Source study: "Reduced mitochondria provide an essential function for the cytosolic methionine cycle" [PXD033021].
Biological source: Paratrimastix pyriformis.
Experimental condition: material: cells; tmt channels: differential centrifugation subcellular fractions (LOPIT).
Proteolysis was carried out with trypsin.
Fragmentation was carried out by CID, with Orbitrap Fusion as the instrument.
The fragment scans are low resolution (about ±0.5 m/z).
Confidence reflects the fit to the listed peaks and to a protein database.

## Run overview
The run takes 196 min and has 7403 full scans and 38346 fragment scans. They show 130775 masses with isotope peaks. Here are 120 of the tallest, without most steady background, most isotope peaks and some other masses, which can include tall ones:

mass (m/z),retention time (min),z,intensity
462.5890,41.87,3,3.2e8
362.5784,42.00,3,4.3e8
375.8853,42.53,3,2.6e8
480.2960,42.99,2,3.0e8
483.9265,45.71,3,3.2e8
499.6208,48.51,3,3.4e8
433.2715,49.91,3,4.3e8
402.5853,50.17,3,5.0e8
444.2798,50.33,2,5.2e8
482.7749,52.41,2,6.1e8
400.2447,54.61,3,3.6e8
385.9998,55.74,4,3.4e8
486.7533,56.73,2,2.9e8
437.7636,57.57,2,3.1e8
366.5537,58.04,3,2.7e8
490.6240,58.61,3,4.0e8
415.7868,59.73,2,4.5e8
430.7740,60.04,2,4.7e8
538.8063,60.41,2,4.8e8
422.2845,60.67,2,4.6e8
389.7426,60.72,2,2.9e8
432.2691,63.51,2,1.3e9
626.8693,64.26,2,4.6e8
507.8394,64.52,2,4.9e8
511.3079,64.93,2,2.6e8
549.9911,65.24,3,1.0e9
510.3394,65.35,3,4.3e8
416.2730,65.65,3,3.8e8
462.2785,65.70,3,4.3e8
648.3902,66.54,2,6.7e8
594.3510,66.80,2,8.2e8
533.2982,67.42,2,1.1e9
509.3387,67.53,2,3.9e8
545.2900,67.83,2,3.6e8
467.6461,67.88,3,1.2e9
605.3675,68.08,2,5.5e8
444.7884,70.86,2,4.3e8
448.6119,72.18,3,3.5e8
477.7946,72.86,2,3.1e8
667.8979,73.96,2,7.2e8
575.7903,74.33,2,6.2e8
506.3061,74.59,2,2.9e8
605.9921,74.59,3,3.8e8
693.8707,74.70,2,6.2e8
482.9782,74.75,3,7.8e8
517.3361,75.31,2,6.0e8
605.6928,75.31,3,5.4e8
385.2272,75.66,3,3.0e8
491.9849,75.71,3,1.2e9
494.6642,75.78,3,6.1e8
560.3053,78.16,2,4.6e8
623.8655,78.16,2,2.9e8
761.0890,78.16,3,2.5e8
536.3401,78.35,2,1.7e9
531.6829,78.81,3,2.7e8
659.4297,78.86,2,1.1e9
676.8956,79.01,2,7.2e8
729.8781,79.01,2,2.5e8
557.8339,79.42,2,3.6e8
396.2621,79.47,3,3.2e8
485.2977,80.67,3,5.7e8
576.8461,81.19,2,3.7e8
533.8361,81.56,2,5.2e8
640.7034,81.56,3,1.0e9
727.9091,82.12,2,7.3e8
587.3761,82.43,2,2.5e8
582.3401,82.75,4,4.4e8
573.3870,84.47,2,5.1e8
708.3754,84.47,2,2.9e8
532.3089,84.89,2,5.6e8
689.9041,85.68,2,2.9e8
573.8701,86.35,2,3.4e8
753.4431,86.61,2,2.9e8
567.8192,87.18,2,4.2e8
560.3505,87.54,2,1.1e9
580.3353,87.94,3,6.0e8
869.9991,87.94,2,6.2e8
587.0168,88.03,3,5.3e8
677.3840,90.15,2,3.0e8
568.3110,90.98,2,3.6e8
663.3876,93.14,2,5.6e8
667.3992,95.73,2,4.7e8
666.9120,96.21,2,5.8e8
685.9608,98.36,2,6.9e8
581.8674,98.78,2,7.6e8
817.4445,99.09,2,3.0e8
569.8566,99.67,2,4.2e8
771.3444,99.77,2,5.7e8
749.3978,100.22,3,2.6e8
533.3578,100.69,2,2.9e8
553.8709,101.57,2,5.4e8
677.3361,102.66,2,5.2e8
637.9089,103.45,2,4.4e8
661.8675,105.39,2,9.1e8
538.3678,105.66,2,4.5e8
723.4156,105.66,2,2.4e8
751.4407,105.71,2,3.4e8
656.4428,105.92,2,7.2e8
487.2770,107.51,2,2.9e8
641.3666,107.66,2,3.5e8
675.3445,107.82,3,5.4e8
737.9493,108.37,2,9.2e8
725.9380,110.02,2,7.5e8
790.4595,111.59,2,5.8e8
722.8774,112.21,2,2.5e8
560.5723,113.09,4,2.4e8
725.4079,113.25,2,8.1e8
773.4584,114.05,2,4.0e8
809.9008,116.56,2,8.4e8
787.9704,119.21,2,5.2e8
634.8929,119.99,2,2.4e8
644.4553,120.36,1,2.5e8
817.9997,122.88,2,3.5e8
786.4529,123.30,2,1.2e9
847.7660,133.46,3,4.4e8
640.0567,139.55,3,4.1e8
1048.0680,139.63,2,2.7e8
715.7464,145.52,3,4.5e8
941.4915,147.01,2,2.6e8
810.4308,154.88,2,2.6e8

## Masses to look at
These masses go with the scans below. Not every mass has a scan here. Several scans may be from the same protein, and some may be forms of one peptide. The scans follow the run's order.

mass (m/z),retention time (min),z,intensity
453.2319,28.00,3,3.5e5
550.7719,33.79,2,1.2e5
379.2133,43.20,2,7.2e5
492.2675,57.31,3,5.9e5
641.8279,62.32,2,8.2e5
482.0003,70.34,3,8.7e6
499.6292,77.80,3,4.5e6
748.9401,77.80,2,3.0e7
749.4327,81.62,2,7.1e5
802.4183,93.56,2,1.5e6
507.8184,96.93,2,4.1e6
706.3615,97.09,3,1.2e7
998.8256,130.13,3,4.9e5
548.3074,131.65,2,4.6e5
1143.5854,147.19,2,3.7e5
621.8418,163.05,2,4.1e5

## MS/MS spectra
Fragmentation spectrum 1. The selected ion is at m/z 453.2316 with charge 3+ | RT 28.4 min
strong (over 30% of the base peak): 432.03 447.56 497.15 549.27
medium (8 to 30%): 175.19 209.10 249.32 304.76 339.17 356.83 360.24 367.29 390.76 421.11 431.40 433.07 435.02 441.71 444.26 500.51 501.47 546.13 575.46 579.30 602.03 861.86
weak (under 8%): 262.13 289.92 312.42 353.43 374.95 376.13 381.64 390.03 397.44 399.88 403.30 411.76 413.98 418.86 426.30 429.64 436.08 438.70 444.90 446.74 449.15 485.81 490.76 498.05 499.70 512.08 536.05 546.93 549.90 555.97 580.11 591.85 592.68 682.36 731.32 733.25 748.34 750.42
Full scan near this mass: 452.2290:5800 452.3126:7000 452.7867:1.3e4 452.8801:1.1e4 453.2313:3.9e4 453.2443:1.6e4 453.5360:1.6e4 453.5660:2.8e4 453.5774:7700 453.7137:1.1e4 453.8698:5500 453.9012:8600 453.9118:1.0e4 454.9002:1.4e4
Candidate sequences: no reliable match

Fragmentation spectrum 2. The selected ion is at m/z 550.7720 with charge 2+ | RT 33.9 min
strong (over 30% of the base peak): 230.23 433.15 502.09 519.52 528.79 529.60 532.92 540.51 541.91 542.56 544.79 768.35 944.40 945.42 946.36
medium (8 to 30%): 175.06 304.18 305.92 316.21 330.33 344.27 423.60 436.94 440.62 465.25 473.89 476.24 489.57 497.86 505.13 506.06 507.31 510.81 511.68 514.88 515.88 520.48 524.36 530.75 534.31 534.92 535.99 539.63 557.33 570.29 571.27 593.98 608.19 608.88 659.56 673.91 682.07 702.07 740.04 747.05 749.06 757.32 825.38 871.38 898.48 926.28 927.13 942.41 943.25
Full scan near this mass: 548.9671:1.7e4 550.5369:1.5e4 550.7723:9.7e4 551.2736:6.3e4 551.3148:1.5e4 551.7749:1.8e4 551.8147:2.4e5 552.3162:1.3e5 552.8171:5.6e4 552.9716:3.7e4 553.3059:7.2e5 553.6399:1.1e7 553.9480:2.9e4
Candidate sequences:
1. [TMT6plex]-NYTC[Carbamidomethyl]GTR 0.75
Identified fragments: 175.06 y1 | 757.32 y6 | 344.27 b1 | 507.31 b2 | 608.19 b3 | 768.35 b4 | 825.38 b5 | 316.21 a1 | 541.91 parent-18^2+ | 542.56 parent-17^2+

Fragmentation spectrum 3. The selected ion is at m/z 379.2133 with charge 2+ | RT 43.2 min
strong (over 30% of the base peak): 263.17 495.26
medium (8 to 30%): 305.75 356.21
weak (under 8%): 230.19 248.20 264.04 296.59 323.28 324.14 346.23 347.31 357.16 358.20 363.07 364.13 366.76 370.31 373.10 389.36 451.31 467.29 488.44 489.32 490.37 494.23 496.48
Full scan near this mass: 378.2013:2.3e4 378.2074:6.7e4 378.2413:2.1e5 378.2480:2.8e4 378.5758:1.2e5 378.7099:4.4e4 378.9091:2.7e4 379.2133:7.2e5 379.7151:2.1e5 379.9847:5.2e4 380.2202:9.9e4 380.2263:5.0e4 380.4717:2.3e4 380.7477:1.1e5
Candidate sequences: no peptide assigned

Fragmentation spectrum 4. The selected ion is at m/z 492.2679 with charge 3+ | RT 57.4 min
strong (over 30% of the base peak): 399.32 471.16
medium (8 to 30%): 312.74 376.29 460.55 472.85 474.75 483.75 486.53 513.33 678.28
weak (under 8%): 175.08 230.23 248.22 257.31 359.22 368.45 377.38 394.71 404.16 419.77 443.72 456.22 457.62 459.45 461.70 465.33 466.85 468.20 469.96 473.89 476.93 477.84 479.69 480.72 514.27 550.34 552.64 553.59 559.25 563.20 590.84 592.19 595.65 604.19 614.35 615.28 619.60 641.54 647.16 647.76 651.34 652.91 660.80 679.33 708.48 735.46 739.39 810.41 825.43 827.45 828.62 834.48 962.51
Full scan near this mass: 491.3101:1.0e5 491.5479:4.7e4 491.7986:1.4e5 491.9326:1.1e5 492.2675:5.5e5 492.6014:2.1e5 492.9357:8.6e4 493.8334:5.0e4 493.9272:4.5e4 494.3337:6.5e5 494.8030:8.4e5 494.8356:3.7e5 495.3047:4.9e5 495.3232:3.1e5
Candidate sequences:
1. [TMT6plex]-WM[Oxidation]DGVQHK[TMT6plex] 0.80
Identified fragments: 376.29 y1 | 513.33 y2 | 641.54 y3 | 399.32 y5^2+ | 563.20 b2 | 678.28 b3 | 735.46 b4 | 834.48 b5 | 962.51 b6 | 472.85 b6-18^2+ | 486.53 parent-18^3+ | 377.38 y1 isotope | 514.27 y2 isotope | 679.33 b3 isotope

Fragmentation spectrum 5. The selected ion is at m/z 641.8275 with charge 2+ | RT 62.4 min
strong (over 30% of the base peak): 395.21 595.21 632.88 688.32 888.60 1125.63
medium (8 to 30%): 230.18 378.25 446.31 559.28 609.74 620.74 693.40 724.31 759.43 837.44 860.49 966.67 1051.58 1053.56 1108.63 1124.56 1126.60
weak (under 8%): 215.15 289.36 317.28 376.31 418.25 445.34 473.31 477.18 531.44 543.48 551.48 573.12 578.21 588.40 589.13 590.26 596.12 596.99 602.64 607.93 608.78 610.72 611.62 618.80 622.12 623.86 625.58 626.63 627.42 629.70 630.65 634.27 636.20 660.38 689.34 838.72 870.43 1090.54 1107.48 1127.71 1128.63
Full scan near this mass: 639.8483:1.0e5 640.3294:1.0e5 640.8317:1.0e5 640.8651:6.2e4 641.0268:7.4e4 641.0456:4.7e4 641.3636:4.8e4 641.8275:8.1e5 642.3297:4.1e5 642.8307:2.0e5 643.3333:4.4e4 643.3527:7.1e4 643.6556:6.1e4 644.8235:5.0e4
Candidate sequences:
1. [TMT6plex]-SELEAEYGR 0.99
Identified fragments: 395.21 y3 | 595.21 y5 | 724.31 y6 | 837.44 y7 | 966.67 y8 | 317.28 b1 | 446.31 b2 | 559.28 b3 | 688.32 b4 | 759.43 b5 | 888.60 b6 | 1051.58 b7 | 1108.63 b8 | 215.15 y2-17 | 378.25 y3-17 | 578.21 y5-17 | 870.43 b6-18 | 1090.54 b8-18 | 418.25 a2 | 531.44 a3 | 660.38 a4 | 860.49 a6 | 632.88 parent-18^2+ | 596.12 y5 isotope | 689.34 b4 isotope

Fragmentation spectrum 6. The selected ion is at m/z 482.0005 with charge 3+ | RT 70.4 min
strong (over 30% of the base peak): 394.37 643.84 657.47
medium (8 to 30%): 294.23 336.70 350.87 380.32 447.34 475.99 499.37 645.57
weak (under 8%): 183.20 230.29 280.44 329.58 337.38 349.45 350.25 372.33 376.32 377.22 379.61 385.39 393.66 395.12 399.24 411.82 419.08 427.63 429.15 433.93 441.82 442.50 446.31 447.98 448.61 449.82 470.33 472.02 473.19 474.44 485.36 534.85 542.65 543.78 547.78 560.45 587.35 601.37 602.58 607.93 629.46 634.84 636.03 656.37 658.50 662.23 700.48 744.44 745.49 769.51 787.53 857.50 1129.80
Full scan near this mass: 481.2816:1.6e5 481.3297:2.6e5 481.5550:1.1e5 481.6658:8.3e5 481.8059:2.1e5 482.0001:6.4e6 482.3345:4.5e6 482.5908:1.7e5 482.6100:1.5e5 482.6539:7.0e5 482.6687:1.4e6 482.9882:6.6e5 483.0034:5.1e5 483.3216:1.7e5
Candidate sequences:
1. [TMT6plex]-K[TMT6plex]LSPIAK[TMT6plex] 0.99
Identified fragments: 376.32 y1 | 447.34 y2 | 560.45 y3 | 657.47 y4 | 744.44 y5 | 857.50 y6 | 587.35 b1 | 294.23 b1^2+ | 350.87 b2^2+ | 787.53 b3 | 394.37 b3^2+ | 499.37 b5^2+ | 534.85 b6^2+ | 433.93 b4-18^2+ | 475.99 parent-18^3+ | 377.22 y1 isotope | 658.50 y4 isotope | 745.49 y5 isotope

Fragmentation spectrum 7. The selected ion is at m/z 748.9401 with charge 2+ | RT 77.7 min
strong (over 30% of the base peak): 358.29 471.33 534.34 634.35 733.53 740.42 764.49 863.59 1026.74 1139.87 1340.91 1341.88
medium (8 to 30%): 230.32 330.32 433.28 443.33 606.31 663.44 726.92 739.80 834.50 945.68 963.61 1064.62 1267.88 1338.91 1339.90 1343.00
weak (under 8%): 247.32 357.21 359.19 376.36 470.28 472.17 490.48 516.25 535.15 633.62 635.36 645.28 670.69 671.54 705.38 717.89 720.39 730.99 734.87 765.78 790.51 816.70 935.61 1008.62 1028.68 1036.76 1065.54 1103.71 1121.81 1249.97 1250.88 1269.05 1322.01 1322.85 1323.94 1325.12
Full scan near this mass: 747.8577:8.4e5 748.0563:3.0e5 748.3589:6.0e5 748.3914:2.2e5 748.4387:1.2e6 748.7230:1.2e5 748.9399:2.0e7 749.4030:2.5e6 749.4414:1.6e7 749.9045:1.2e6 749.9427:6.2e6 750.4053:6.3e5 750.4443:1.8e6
Candidate sequences:
1. [TMT6plex]-QIYVTETGK[TMT6plex] 0.99
Identified fragments: 376.36 y1 | 433.28 y2 | 534.34 y3 | 663.44 y4 | 764.49 y5 | 863.59 y6 | 1026.74 y7 | 1139.87 y8 | 358.29 b1 | 471.33 b2 | 634.35 b3 | 733.53 b4 | 834.50 b5 | 963.61 b6 | 1064.62 b7 | 1008.62 y7-18 | 945.68 b6-18 | 1103.71 b8-18 | 330.32 a1 | 443.33 a2 | 606.31 a3 | 935.61 a6 | 740.42 parent-18^2+ | 359.19 b1 isotope | 472.17 b2 isotope | 535.15 y3 isotope | 635.36 b3 isotope | 1065.54 b7 isotope

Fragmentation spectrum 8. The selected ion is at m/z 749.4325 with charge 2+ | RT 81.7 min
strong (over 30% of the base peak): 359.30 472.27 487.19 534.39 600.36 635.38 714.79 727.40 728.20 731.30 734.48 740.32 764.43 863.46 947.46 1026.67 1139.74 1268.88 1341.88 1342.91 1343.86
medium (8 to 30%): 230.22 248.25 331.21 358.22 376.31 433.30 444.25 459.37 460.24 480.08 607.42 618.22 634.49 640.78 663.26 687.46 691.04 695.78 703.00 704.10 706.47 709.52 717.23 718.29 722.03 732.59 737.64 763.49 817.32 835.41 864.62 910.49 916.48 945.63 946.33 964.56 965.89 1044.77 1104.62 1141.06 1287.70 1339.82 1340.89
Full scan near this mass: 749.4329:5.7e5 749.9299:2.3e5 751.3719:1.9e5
Compared with scan 7, the neutral mass is about 0.98 Da heavier. Shared peaks include that scan's y1, y2, y3, y4, y5, y6, y7 and y8.
Candidate sequences:
1. [TMT6plex]-Q[Deamidated]IYVTETGK[TMT6plex] 0.98
Identified fragments: 376.31 y1 | 433.30 y2 | 534.39 y3 | 663.26 y4 | 764.43 y5 | 863.46 y6 | 1026.67 y7 | 1139.74 y8 | 359.30 b1 | 472.27 b2 | 635.38 b3 | 734.48 b4 | 835.41 b5 | 964.56 b6 | 358.22 y1-18 | 618.22 b3-17 | 1104.62 b8-18 | 331.21 a1 | 444.25 a2 | 607.42 a3 | 740.32 parent-18^2+ | 864.62 y6 isotope

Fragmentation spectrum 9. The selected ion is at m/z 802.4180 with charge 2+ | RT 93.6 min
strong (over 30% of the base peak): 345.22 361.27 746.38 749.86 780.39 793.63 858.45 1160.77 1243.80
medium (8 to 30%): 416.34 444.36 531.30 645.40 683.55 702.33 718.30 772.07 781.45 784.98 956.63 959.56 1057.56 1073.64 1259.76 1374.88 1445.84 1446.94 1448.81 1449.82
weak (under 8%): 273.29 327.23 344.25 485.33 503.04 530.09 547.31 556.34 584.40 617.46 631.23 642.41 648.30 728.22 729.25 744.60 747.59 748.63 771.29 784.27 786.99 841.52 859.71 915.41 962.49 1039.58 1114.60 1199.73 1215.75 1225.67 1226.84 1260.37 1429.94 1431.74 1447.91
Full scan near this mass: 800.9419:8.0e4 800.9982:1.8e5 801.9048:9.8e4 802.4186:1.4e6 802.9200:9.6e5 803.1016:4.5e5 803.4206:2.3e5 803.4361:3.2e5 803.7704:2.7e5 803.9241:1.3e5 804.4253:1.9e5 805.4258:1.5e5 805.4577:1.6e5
Candidate sequences:
1. [TMT6plex]-DVSNTPLTGEWR 0.99
Identified fragments: 361.27 y2 | 547.31 y4 | 648.30 y5 | 858.45 y7 | 959.56 y8 | 1073.64 y9 | 1160.77 y10 | 1259.76 y11 | 345.22 b1 | 444.36 b2 | 531.30 b3 | 645.40 b4 | 746.38 b5 | 956.63 b7 | 1057.56 b8 | 1114.60 b9 | 1243.80 b10 | 344.25 y2-17 | 841.52 y7-17 | 1039.58 b8-18 | 1225.67 b10-18 | 416.34 a2 | 617.46 a4 | 1215.75 a10 | 793.63 parent-18^2+

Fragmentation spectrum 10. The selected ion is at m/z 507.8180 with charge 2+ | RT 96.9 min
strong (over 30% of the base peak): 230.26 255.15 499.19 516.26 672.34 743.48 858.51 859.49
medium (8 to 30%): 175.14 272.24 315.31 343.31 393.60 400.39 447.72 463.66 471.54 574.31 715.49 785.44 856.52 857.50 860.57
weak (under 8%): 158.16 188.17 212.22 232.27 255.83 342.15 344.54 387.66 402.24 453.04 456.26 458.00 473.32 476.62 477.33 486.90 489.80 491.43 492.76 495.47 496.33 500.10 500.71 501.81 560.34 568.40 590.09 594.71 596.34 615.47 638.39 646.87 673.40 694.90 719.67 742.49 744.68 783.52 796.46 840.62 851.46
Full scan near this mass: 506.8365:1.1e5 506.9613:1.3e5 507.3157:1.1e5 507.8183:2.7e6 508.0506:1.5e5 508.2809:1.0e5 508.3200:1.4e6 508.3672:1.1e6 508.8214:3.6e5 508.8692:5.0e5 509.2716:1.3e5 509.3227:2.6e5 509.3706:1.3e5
Candidate sequences:
1. [TMT6plex]-IGVPFPR 0.90
Identified fragments: 175.14 y1 | 272.24 y2 | 516.26 y4 | 615.47 y5 | 672.34 y6 | 343.31 b1 | 400.39 b2 | 596.34 b4 | 743.48 b5 | 840.62 b6 | 158.16 y1-17 | 255.15 y2-17 | 402.24 y3-17 | 315.31 a1 | 568.40 a4 | 715.49 a5 | 673.40 y6 isotope

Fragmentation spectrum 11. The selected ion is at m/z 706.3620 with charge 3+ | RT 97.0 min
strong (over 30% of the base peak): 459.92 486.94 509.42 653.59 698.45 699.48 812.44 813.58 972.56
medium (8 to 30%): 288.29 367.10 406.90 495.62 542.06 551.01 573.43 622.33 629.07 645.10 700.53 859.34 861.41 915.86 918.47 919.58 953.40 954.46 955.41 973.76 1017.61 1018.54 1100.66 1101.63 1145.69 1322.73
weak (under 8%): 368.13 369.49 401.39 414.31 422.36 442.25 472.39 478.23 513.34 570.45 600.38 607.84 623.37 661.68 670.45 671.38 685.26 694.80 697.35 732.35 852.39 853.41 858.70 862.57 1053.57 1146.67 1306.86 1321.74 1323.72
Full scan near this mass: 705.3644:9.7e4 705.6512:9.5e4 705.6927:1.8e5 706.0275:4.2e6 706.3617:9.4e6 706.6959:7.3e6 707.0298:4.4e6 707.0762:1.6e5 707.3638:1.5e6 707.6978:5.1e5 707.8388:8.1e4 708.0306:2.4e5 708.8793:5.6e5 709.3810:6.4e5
Candidate sequences:
1. [TMT6plex]-AIC[Carbamidomethyl]ASEGVQC[Carbamidomethyl]PDQALLR 0.99
Identified fragments: 288.29 y2 | 401.39 y3 | 472.39 y4 | 812.44 y7 | 406.90 y7^2+ | 972.56 y8 | 486.94 y8^2+ | 1100.66 y9 | 551.01 y9^2+ | 629.07 y11^2+ | 852.39 y15^2+ | 414.31 b2 | 732.35 b5 | 861.41 b6 | 918.47 b7 | 459.92 b7^2+ | 1017.61 b8 | 509.42 b8^2+ | 1145.69 b9 | 573.43 b9^2+ | 653.59 b10^2+ | 859.34 b14^2+ | 915.86 b15^2+ | 697.35 y6-18 | 698.45 y6-17 | 954.46 y8-18 | 813.58 y7 isotope | 862.57 b6 isotope | 919.58 b7 isotope | 955.41 y8-18 isotope | 973.76 y8 isotope | 1018.54 b8 isotope | 1146.67 b9 isotope

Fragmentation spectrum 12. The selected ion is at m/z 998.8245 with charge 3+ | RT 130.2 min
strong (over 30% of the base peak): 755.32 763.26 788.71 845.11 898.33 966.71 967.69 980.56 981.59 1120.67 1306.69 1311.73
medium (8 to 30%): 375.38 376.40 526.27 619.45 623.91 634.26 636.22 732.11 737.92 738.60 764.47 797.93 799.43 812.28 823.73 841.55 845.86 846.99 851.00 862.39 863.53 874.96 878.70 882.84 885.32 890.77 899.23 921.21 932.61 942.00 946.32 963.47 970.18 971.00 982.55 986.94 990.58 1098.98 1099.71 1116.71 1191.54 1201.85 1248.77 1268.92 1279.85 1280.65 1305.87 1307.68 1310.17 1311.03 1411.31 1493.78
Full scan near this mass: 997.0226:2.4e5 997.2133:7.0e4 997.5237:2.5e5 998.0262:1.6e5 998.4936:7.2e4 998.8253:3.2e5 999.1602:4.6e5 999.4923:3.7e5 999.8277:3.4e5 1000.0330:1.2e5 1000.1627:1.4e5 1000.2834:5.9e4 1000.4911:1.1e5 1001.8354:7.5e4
Candidate sequences:
1. [TMT6plex]-LPDSLGPAPSDPEALGGEAEVEQMEAR 0.90
Identified fragments: 375.38 y3 | 634.26 y5 | 763.26 y6 | 862.39 y7 | 1191.54 y10 | 1248.77 y11 | 1305.87 y12 | 1120.67 y22^2+ | 755.32 b5 | 980.56 b8 | 1279.85 b11 | 788.71 b14^2+ | 1116.71 b21^2+ | 1311.03 b24^2+

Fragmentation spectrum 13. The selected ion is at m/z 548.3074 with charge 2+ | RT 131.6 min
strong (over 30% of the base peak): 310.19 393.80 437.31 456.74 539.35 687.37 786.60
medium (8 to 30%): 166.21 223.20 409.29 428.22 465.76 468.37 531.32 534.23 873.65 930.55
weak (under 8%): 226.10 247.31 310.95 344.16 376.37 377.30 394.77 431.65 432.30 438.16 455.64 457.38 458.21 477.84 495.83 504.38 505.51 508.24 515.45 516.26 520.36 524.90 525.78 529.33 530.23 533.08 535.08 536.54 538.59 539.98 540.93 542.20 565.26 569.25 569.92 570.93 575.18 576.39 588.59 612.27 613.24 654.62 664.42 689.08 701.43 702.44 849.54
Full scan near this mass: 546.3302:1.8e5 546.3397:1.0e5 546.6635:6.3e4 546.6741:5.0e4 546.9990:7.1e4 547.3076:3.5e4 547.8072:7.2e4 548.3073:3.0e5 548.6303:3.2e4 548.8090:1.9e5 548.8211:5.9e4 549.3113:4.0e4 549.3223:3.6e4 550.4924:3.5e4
Candidate sequences:
1. [TMT6plex]-AMVGVVSGF 0.99
Identified fragments: 166.21 y1 | 223.20 y2 | 310.19 y3 | 409.29 y4 | 664.42 y7 | 432.30 b2 | 531.32 b3 | 687.37 b5 | 786.60 b6 | 873.65 b7 | 930.55 b8 | 539.35 parent-18^2+

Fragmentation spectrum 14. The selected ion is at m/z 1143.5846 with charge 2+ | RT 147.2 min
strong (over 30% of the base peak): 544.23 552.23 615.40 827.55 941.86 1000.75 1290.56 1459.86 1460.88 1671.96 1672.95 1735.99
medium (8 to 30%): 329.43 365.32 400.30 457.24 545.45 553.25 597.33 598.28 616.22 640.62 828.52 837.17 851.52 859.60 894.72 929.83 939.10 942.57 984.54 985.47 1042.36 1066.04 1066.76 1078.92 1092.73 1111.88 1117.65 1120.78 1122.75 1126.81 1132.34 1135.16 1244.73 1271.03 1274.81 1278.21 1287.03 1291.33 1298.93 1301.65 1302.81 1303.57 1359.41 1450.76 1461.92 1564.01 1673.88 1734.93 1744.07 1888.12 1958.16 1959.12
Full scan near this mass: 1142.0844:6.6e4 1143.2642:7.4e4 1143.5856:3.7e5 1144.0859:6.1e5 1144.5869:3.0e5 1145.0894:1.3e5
Candidate sequences:
1. [TMT6plex]-VAGSAPDTNFLFLGDYVDR 0.99
Identified fragments: 552.23 y4 | 984.54 y8 | 1244.73 y10 | 1459.86 y12 | 1671.96 y14 | 1958.16 y18 | 329.43 b1 | 400.30 b2 | 457.24 b3 | 544.23 b4 | 615.40 b5 | 827.55 b7 | 1042.36 b9 | 1302.81 b11 | 1734.93 b15 | 597.33 b5-18 | 553.25 y4 isotope | 616.22 b5 isotope | 828.52 b7 isotope | 985.47 y8 isotope | 1672.95 y14 isotope

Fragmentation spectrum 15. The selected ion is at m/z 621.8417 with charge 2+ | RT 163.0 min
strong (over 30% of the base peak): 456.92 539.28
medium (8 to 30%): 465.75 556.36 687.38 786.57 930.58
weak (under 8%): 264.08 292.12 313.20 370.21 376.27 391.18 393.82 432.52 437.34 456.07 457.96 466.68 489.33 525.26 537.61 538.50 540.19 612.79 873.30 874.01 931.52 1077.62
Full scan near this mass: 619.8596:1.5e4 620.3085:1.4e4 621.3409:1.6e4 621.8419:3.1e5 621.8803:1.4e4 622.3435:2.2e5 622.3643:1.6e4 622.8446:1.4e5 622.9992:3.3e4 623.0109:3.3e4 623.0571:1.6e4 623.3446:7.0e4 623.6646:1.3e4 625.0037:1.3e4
Relative to scan 13, the neutral mass is about 147.07 Da heavier. Recurring here: scan 13's b5, b6 and b8. Moved by the same mass: that scan's y1 to 313.20 (y2 here), y2 to 370.21 (y3 here), y3 to 456.92 (y4 here), y4 to 556.36 (y5 here).
Candidate sequences:
1. [TMT6plex]-AMVGVVSGFF 0.99
Identified fragments: 313.20 y2 | 370.21 y3 | 456.92 y4 | 556.36 y5 | 687.38 b5 | 786.57 b6 | 930.58 b8 | 1077.62 b9 | 538.50 y5-18 | 612.79 parent-18^2+ | 457.96 y4 isotope | 931.52 b8 isotope

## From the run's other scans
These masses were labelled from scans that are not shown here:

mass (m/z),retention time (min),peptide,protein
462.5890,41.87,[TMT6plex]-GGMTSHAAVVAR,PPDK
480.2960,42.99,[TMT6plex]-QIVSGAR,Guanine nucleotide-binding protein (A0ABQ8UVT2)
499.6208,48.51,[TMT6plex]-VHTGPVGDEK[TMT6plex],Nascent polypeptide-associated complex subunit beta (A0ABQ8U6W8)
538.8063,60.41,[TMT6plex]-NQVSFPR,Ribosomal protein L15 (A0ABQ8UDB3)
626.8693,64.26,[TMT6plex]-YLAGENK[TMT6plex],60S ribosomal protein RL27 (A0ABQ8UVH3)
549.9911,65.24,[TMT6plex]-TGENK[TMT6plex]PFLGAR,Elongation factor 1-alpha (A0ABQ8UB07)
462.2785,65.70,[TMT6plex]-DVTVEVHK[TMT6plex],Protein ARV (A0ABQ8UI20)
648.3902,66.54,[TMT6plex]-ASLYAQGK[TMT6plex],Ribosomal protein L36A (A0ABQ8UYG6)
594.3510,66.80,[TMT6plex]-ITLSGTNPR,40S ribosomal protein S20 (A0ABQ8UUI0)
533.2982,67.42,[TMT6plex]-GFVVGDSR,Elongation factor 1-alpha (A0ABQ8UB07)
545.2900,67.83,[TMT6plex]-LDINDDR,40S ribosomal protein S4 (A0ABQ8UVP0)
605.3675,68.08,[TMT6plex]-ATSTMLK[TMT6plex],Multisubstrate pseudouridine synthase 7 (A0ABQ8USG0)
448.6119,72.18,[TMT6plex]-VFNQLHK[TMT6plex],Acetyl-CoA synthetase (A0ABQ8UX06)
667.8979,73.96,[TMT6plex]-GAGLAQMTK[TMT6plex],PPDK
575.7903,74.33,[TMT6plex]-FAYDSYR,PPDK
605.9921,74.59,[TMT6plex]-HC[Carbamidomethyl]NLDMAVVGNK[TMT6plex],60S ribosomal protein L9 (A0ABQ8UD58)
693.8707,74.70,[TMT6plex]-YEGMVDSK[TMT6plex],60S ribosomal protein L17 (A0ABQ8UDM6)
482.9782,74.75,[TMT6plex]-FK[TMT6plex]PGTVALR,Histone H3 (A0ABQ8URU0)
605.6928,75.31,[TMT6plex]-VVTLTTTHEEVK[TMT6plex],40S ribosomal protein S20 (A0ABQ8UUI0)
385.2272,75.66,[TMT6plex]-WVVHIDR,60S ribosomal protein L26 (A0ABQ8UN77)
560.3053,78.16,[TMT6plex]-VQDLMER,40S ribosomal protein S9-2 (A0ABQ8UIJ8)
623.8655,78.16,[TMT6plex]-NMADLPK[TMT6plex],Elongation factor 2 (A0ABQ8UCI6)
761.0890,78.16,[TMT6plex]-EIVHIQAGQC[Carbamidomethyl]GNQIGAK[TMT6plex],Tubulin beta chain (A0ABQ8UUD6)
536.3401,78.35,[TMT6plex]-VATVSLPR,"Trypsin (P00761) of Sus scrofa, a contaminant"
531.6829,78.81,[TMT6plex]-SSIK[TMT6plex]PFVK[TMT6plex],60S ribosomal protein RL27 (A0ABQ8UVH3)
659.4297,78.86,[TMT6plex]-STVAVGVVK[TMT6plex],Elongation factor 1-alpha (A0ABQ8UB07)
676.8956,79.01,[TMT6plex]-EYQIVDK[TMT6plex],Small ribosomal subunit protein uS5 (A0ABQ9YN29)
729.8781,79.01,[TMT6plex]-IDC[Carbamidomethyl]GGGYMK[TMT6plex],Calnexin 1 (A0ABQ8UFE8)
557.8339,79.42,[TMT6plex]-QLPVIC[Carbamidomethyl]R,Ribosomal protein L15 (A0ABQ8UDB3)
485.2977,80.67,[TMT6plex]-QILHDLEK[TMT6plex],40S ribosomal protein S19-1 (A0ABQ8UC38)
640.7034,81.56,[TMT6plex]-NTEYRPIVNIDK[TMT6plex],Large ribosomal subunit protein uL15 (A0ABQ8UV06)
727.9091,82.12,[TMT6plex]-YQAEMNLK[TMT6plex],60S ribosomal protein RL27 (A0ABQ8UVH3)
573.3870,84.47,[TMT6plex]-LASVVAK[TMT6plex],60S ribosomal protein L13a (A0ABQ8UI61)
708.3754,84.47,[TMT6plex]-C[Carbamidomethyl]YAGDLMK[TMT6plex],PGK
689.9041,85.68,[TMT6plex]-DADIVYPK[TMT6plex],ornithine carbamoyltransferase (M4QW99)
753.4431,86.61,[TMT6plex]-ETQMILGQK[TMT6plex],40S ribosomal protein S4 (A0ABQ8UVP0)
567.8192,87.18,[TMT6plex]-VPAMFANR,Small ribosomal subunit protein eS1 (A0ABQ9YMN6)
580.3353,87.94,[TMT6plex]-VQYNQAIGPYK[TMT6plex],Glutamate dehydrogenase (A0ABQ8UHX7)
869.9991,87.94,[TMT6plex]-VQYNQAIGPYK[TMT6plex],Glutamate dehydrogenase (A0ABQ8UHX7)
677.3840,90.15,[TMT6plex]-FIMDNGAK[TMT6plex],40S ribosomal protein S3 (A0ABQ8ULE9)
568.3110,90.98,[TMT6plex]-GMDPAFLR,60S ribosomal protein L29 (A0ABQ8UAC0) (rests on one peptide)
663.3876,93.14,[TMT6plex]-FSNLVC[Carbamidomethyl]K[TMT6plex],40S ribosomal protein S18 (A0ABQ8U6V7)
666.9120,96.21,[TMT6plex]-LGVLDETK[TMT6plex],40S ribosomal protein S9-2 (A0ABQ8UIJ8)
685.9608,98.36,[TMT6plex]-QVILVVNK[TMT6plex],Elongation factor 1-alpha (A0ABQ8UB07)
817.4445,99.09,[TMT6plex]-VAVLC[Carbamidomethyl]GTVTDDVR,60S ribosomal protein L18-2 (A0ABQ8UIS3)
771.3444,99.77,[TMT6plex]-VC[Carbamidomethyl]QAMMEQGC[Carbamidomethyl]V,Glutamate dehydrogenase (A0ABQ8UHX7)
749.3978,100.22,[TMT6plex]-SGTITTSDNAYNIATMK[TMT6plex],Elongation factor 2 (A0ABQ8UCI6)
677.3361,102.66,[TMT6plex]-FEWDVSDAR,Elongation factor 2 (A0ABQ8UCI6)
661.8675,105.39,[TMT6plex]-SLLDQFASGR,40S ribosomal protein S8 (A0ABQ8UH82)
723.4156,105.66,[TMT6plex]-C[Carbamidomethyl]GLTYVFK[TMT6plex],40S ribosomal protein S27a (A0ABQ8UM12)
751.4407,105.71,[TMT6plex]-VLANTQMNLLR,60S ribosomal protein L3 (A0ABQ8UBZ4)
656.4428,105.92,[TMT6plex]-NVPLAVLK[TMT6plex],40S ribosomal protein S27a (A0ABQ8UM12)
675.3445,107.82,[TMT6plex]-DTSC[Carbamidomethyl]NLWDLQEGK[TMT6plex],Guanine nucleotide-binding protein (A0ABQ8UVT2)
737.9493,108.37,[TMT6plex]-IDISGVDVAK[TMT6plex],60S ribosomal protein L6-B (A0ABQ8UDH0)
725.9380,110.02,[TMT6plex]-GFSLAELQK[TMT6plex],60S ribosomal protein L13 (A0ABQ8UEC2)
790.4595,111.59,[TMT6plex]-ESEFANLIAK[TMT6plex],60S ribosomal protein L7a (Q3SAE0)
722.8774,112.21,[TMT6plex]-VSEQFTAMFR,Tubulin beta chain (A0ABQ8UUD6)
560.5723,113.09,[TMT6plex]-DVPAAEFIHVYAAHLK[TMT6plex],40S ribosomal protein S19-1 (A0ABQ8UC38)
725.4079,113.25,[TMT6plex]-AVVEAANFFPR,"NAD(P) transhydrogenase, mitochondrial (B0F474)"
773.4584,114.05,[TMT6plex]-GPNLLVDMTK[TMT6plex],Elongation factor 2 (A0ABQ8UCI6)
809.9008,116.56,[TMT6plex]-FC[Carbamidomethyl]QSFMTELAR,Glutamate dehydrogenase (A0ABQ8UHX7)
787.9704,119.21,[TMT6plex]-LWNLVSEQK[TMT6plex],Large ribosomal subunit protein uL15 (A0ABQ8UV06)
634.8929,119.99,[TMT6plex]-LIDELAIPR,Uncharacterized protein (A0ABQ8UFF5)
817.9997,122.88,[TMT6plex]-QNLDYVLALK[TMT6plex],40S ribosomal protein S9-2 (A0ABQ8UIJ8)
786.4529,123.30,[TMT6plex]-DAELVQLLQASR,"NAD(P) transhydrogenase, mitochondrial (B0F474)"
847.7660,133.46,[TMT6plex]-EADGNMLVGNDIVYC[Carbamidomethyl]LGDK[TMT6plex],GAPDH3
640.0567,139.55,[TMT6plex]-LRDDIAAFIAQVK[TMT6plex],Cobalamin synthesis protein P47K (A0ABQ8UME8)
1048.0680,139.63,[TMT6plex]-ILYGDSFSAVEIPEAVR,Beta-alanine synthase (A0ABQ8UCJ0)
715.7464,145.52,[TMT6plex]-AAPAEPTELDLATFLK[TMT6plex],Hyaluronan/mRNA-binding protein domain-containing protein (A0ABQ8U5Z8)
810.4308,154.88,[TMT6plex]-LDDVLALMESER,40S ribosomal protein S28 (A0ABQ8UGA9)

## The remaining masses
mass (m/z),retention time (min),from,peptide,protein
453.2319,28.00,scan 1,no label,-
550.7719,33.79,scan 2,[TMT6plex]-NYTC[Carbamidomethyl]GTR (uncertain),"StAR-related lipid transfer protein (A0ABQ8U8C8), if the peptide is right"
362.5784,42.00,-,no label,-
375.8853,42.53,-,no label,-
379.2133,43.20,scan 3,no label,-
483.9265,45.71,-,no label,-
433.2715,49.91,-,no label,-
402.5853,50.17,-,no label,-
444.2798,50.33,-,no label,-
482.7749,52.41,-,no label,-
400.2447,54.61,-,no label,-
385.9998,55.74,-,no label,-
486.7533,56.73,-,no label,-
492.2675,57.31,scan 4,[TMT6plex]-WM[Oxidation]DGVQHK[TMT6plex] (uncertain),"Maintenance of ploidy protein mob1 (A0ABQ8UF37), if the peptide is right"
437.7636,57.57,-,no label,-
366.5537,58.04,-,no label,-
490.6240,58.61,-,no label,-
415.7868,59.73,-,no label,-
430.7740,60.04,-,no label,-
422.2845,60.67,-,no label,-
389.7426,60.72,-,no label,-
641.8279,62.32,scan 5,[TMT6plex]-SELEAEYGR,Cilia- and flagella-associated protein 157 (A0ABQ8UEL0)
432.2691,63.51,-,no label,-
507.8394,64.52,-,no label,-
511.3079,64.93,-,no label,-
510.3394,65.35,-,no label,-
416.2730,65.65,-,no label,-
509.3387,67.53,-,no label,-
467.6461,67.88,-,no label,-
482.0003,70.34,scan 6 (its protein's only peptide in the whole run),[TMT6plex]-K[TMT6plex]LSPIAK[TMT6plex],Transmembrane protein 56 (A0ABQ8UP87) (rests on one peptide)
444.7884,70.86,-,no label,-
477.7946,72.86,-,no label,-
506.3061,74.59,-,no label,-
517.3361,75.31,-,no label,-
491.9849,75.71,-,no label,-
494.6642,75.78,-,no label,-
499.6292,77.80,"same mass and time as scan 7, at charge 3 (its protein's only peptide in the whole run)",[TMT6plex]-QIYVTETGK[TMT6plex],"pyruvate, phosphate dikinase (A0ABQ8UCJ7) (rests on one peptide)"
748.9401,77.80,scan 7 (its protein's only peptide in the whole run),[TMT6plex]-QIYVTETGK[TMT6plex],"pyruvate, phosphate dikinase (A0ABQ8UCJ7) (rests on one peptide)"
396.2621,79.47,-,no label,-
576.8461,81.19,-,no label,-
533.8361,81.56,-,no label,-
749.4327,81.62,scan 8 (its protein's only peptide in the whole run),[TMT6plex]-Q[Deamidated]IYVTETGK[TMT6plex],"pyruvate, phosphate dikinase (A0ABQ8UCJ7) (rests on one peptide)"
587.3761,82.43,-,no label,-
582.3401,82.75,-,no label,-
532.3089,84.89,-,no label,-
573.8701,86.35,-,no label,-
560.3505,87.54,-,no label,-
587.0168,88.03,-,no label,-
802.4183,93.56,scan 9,[TMT6plex]-DVSNTPLTGEWR,StAR-related lipid transfer protein (A0ABQ8U8C8)
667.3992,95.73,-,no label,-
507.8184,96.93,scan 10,[TMT6plex]-IGVPFPR,Maintenance of ploidy protein mob1 (A0ABQ8UF37)
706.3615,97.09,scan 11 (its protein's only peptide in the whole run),[TMT6plex]-AIC[Carbamidomethyl]ASEGVQC[Carbamidomethyl]PDQALLR,Replication factor C subunit 4 (A0ABQ8UX50) (rests on one peptide)
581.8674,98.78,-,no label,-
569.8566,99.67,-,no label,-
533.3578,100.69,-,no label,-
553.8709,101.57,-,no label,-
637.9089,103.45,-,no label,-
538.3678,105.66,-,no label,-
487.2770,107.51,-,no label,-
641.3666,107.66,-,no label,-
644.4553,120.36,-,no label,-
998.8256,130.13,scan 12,[TMT6plex]-LPDSLGPAPSDPEALGGEAEVEQMEAR,Cilia- and flagella-associated protein 157 (A0ABQ8UEL0)
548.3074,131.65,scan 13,[TMT6plex]-AMVGVVSGF,StAR-related lipid transfer protein (A0ABQ8U8C8)
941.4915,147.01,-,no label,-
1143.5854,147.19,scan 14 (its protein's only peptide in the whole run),[TMT6plex]-VAGSAPDTNFLFLGDYVDR,Serine/threonine-protein phosphatase (A0ABQ8UG76) (rests on one peptide)
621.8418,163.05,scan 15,[TMT6plex]-AMVGVVSGFF,StAR-related lipid transfer protein (A0ABQ8U8C8)

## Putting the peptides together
- Scans 5 and 12: 2 peptides of Cilia- and flagella-associated protein 157 (PAPYR_6818, A0ABQ8UEL0). These scans cover residues 186-194 and 231-257 of its 506 residues.
- Scans 9, 13 and 15: 3 peptides of StAR-related lipid transfer protein (PAPYR_10573, A0ABQ8U8C8). These scans cover residues 19-30 and 194-203 of its 247 residues. Scan 2 may belong here too.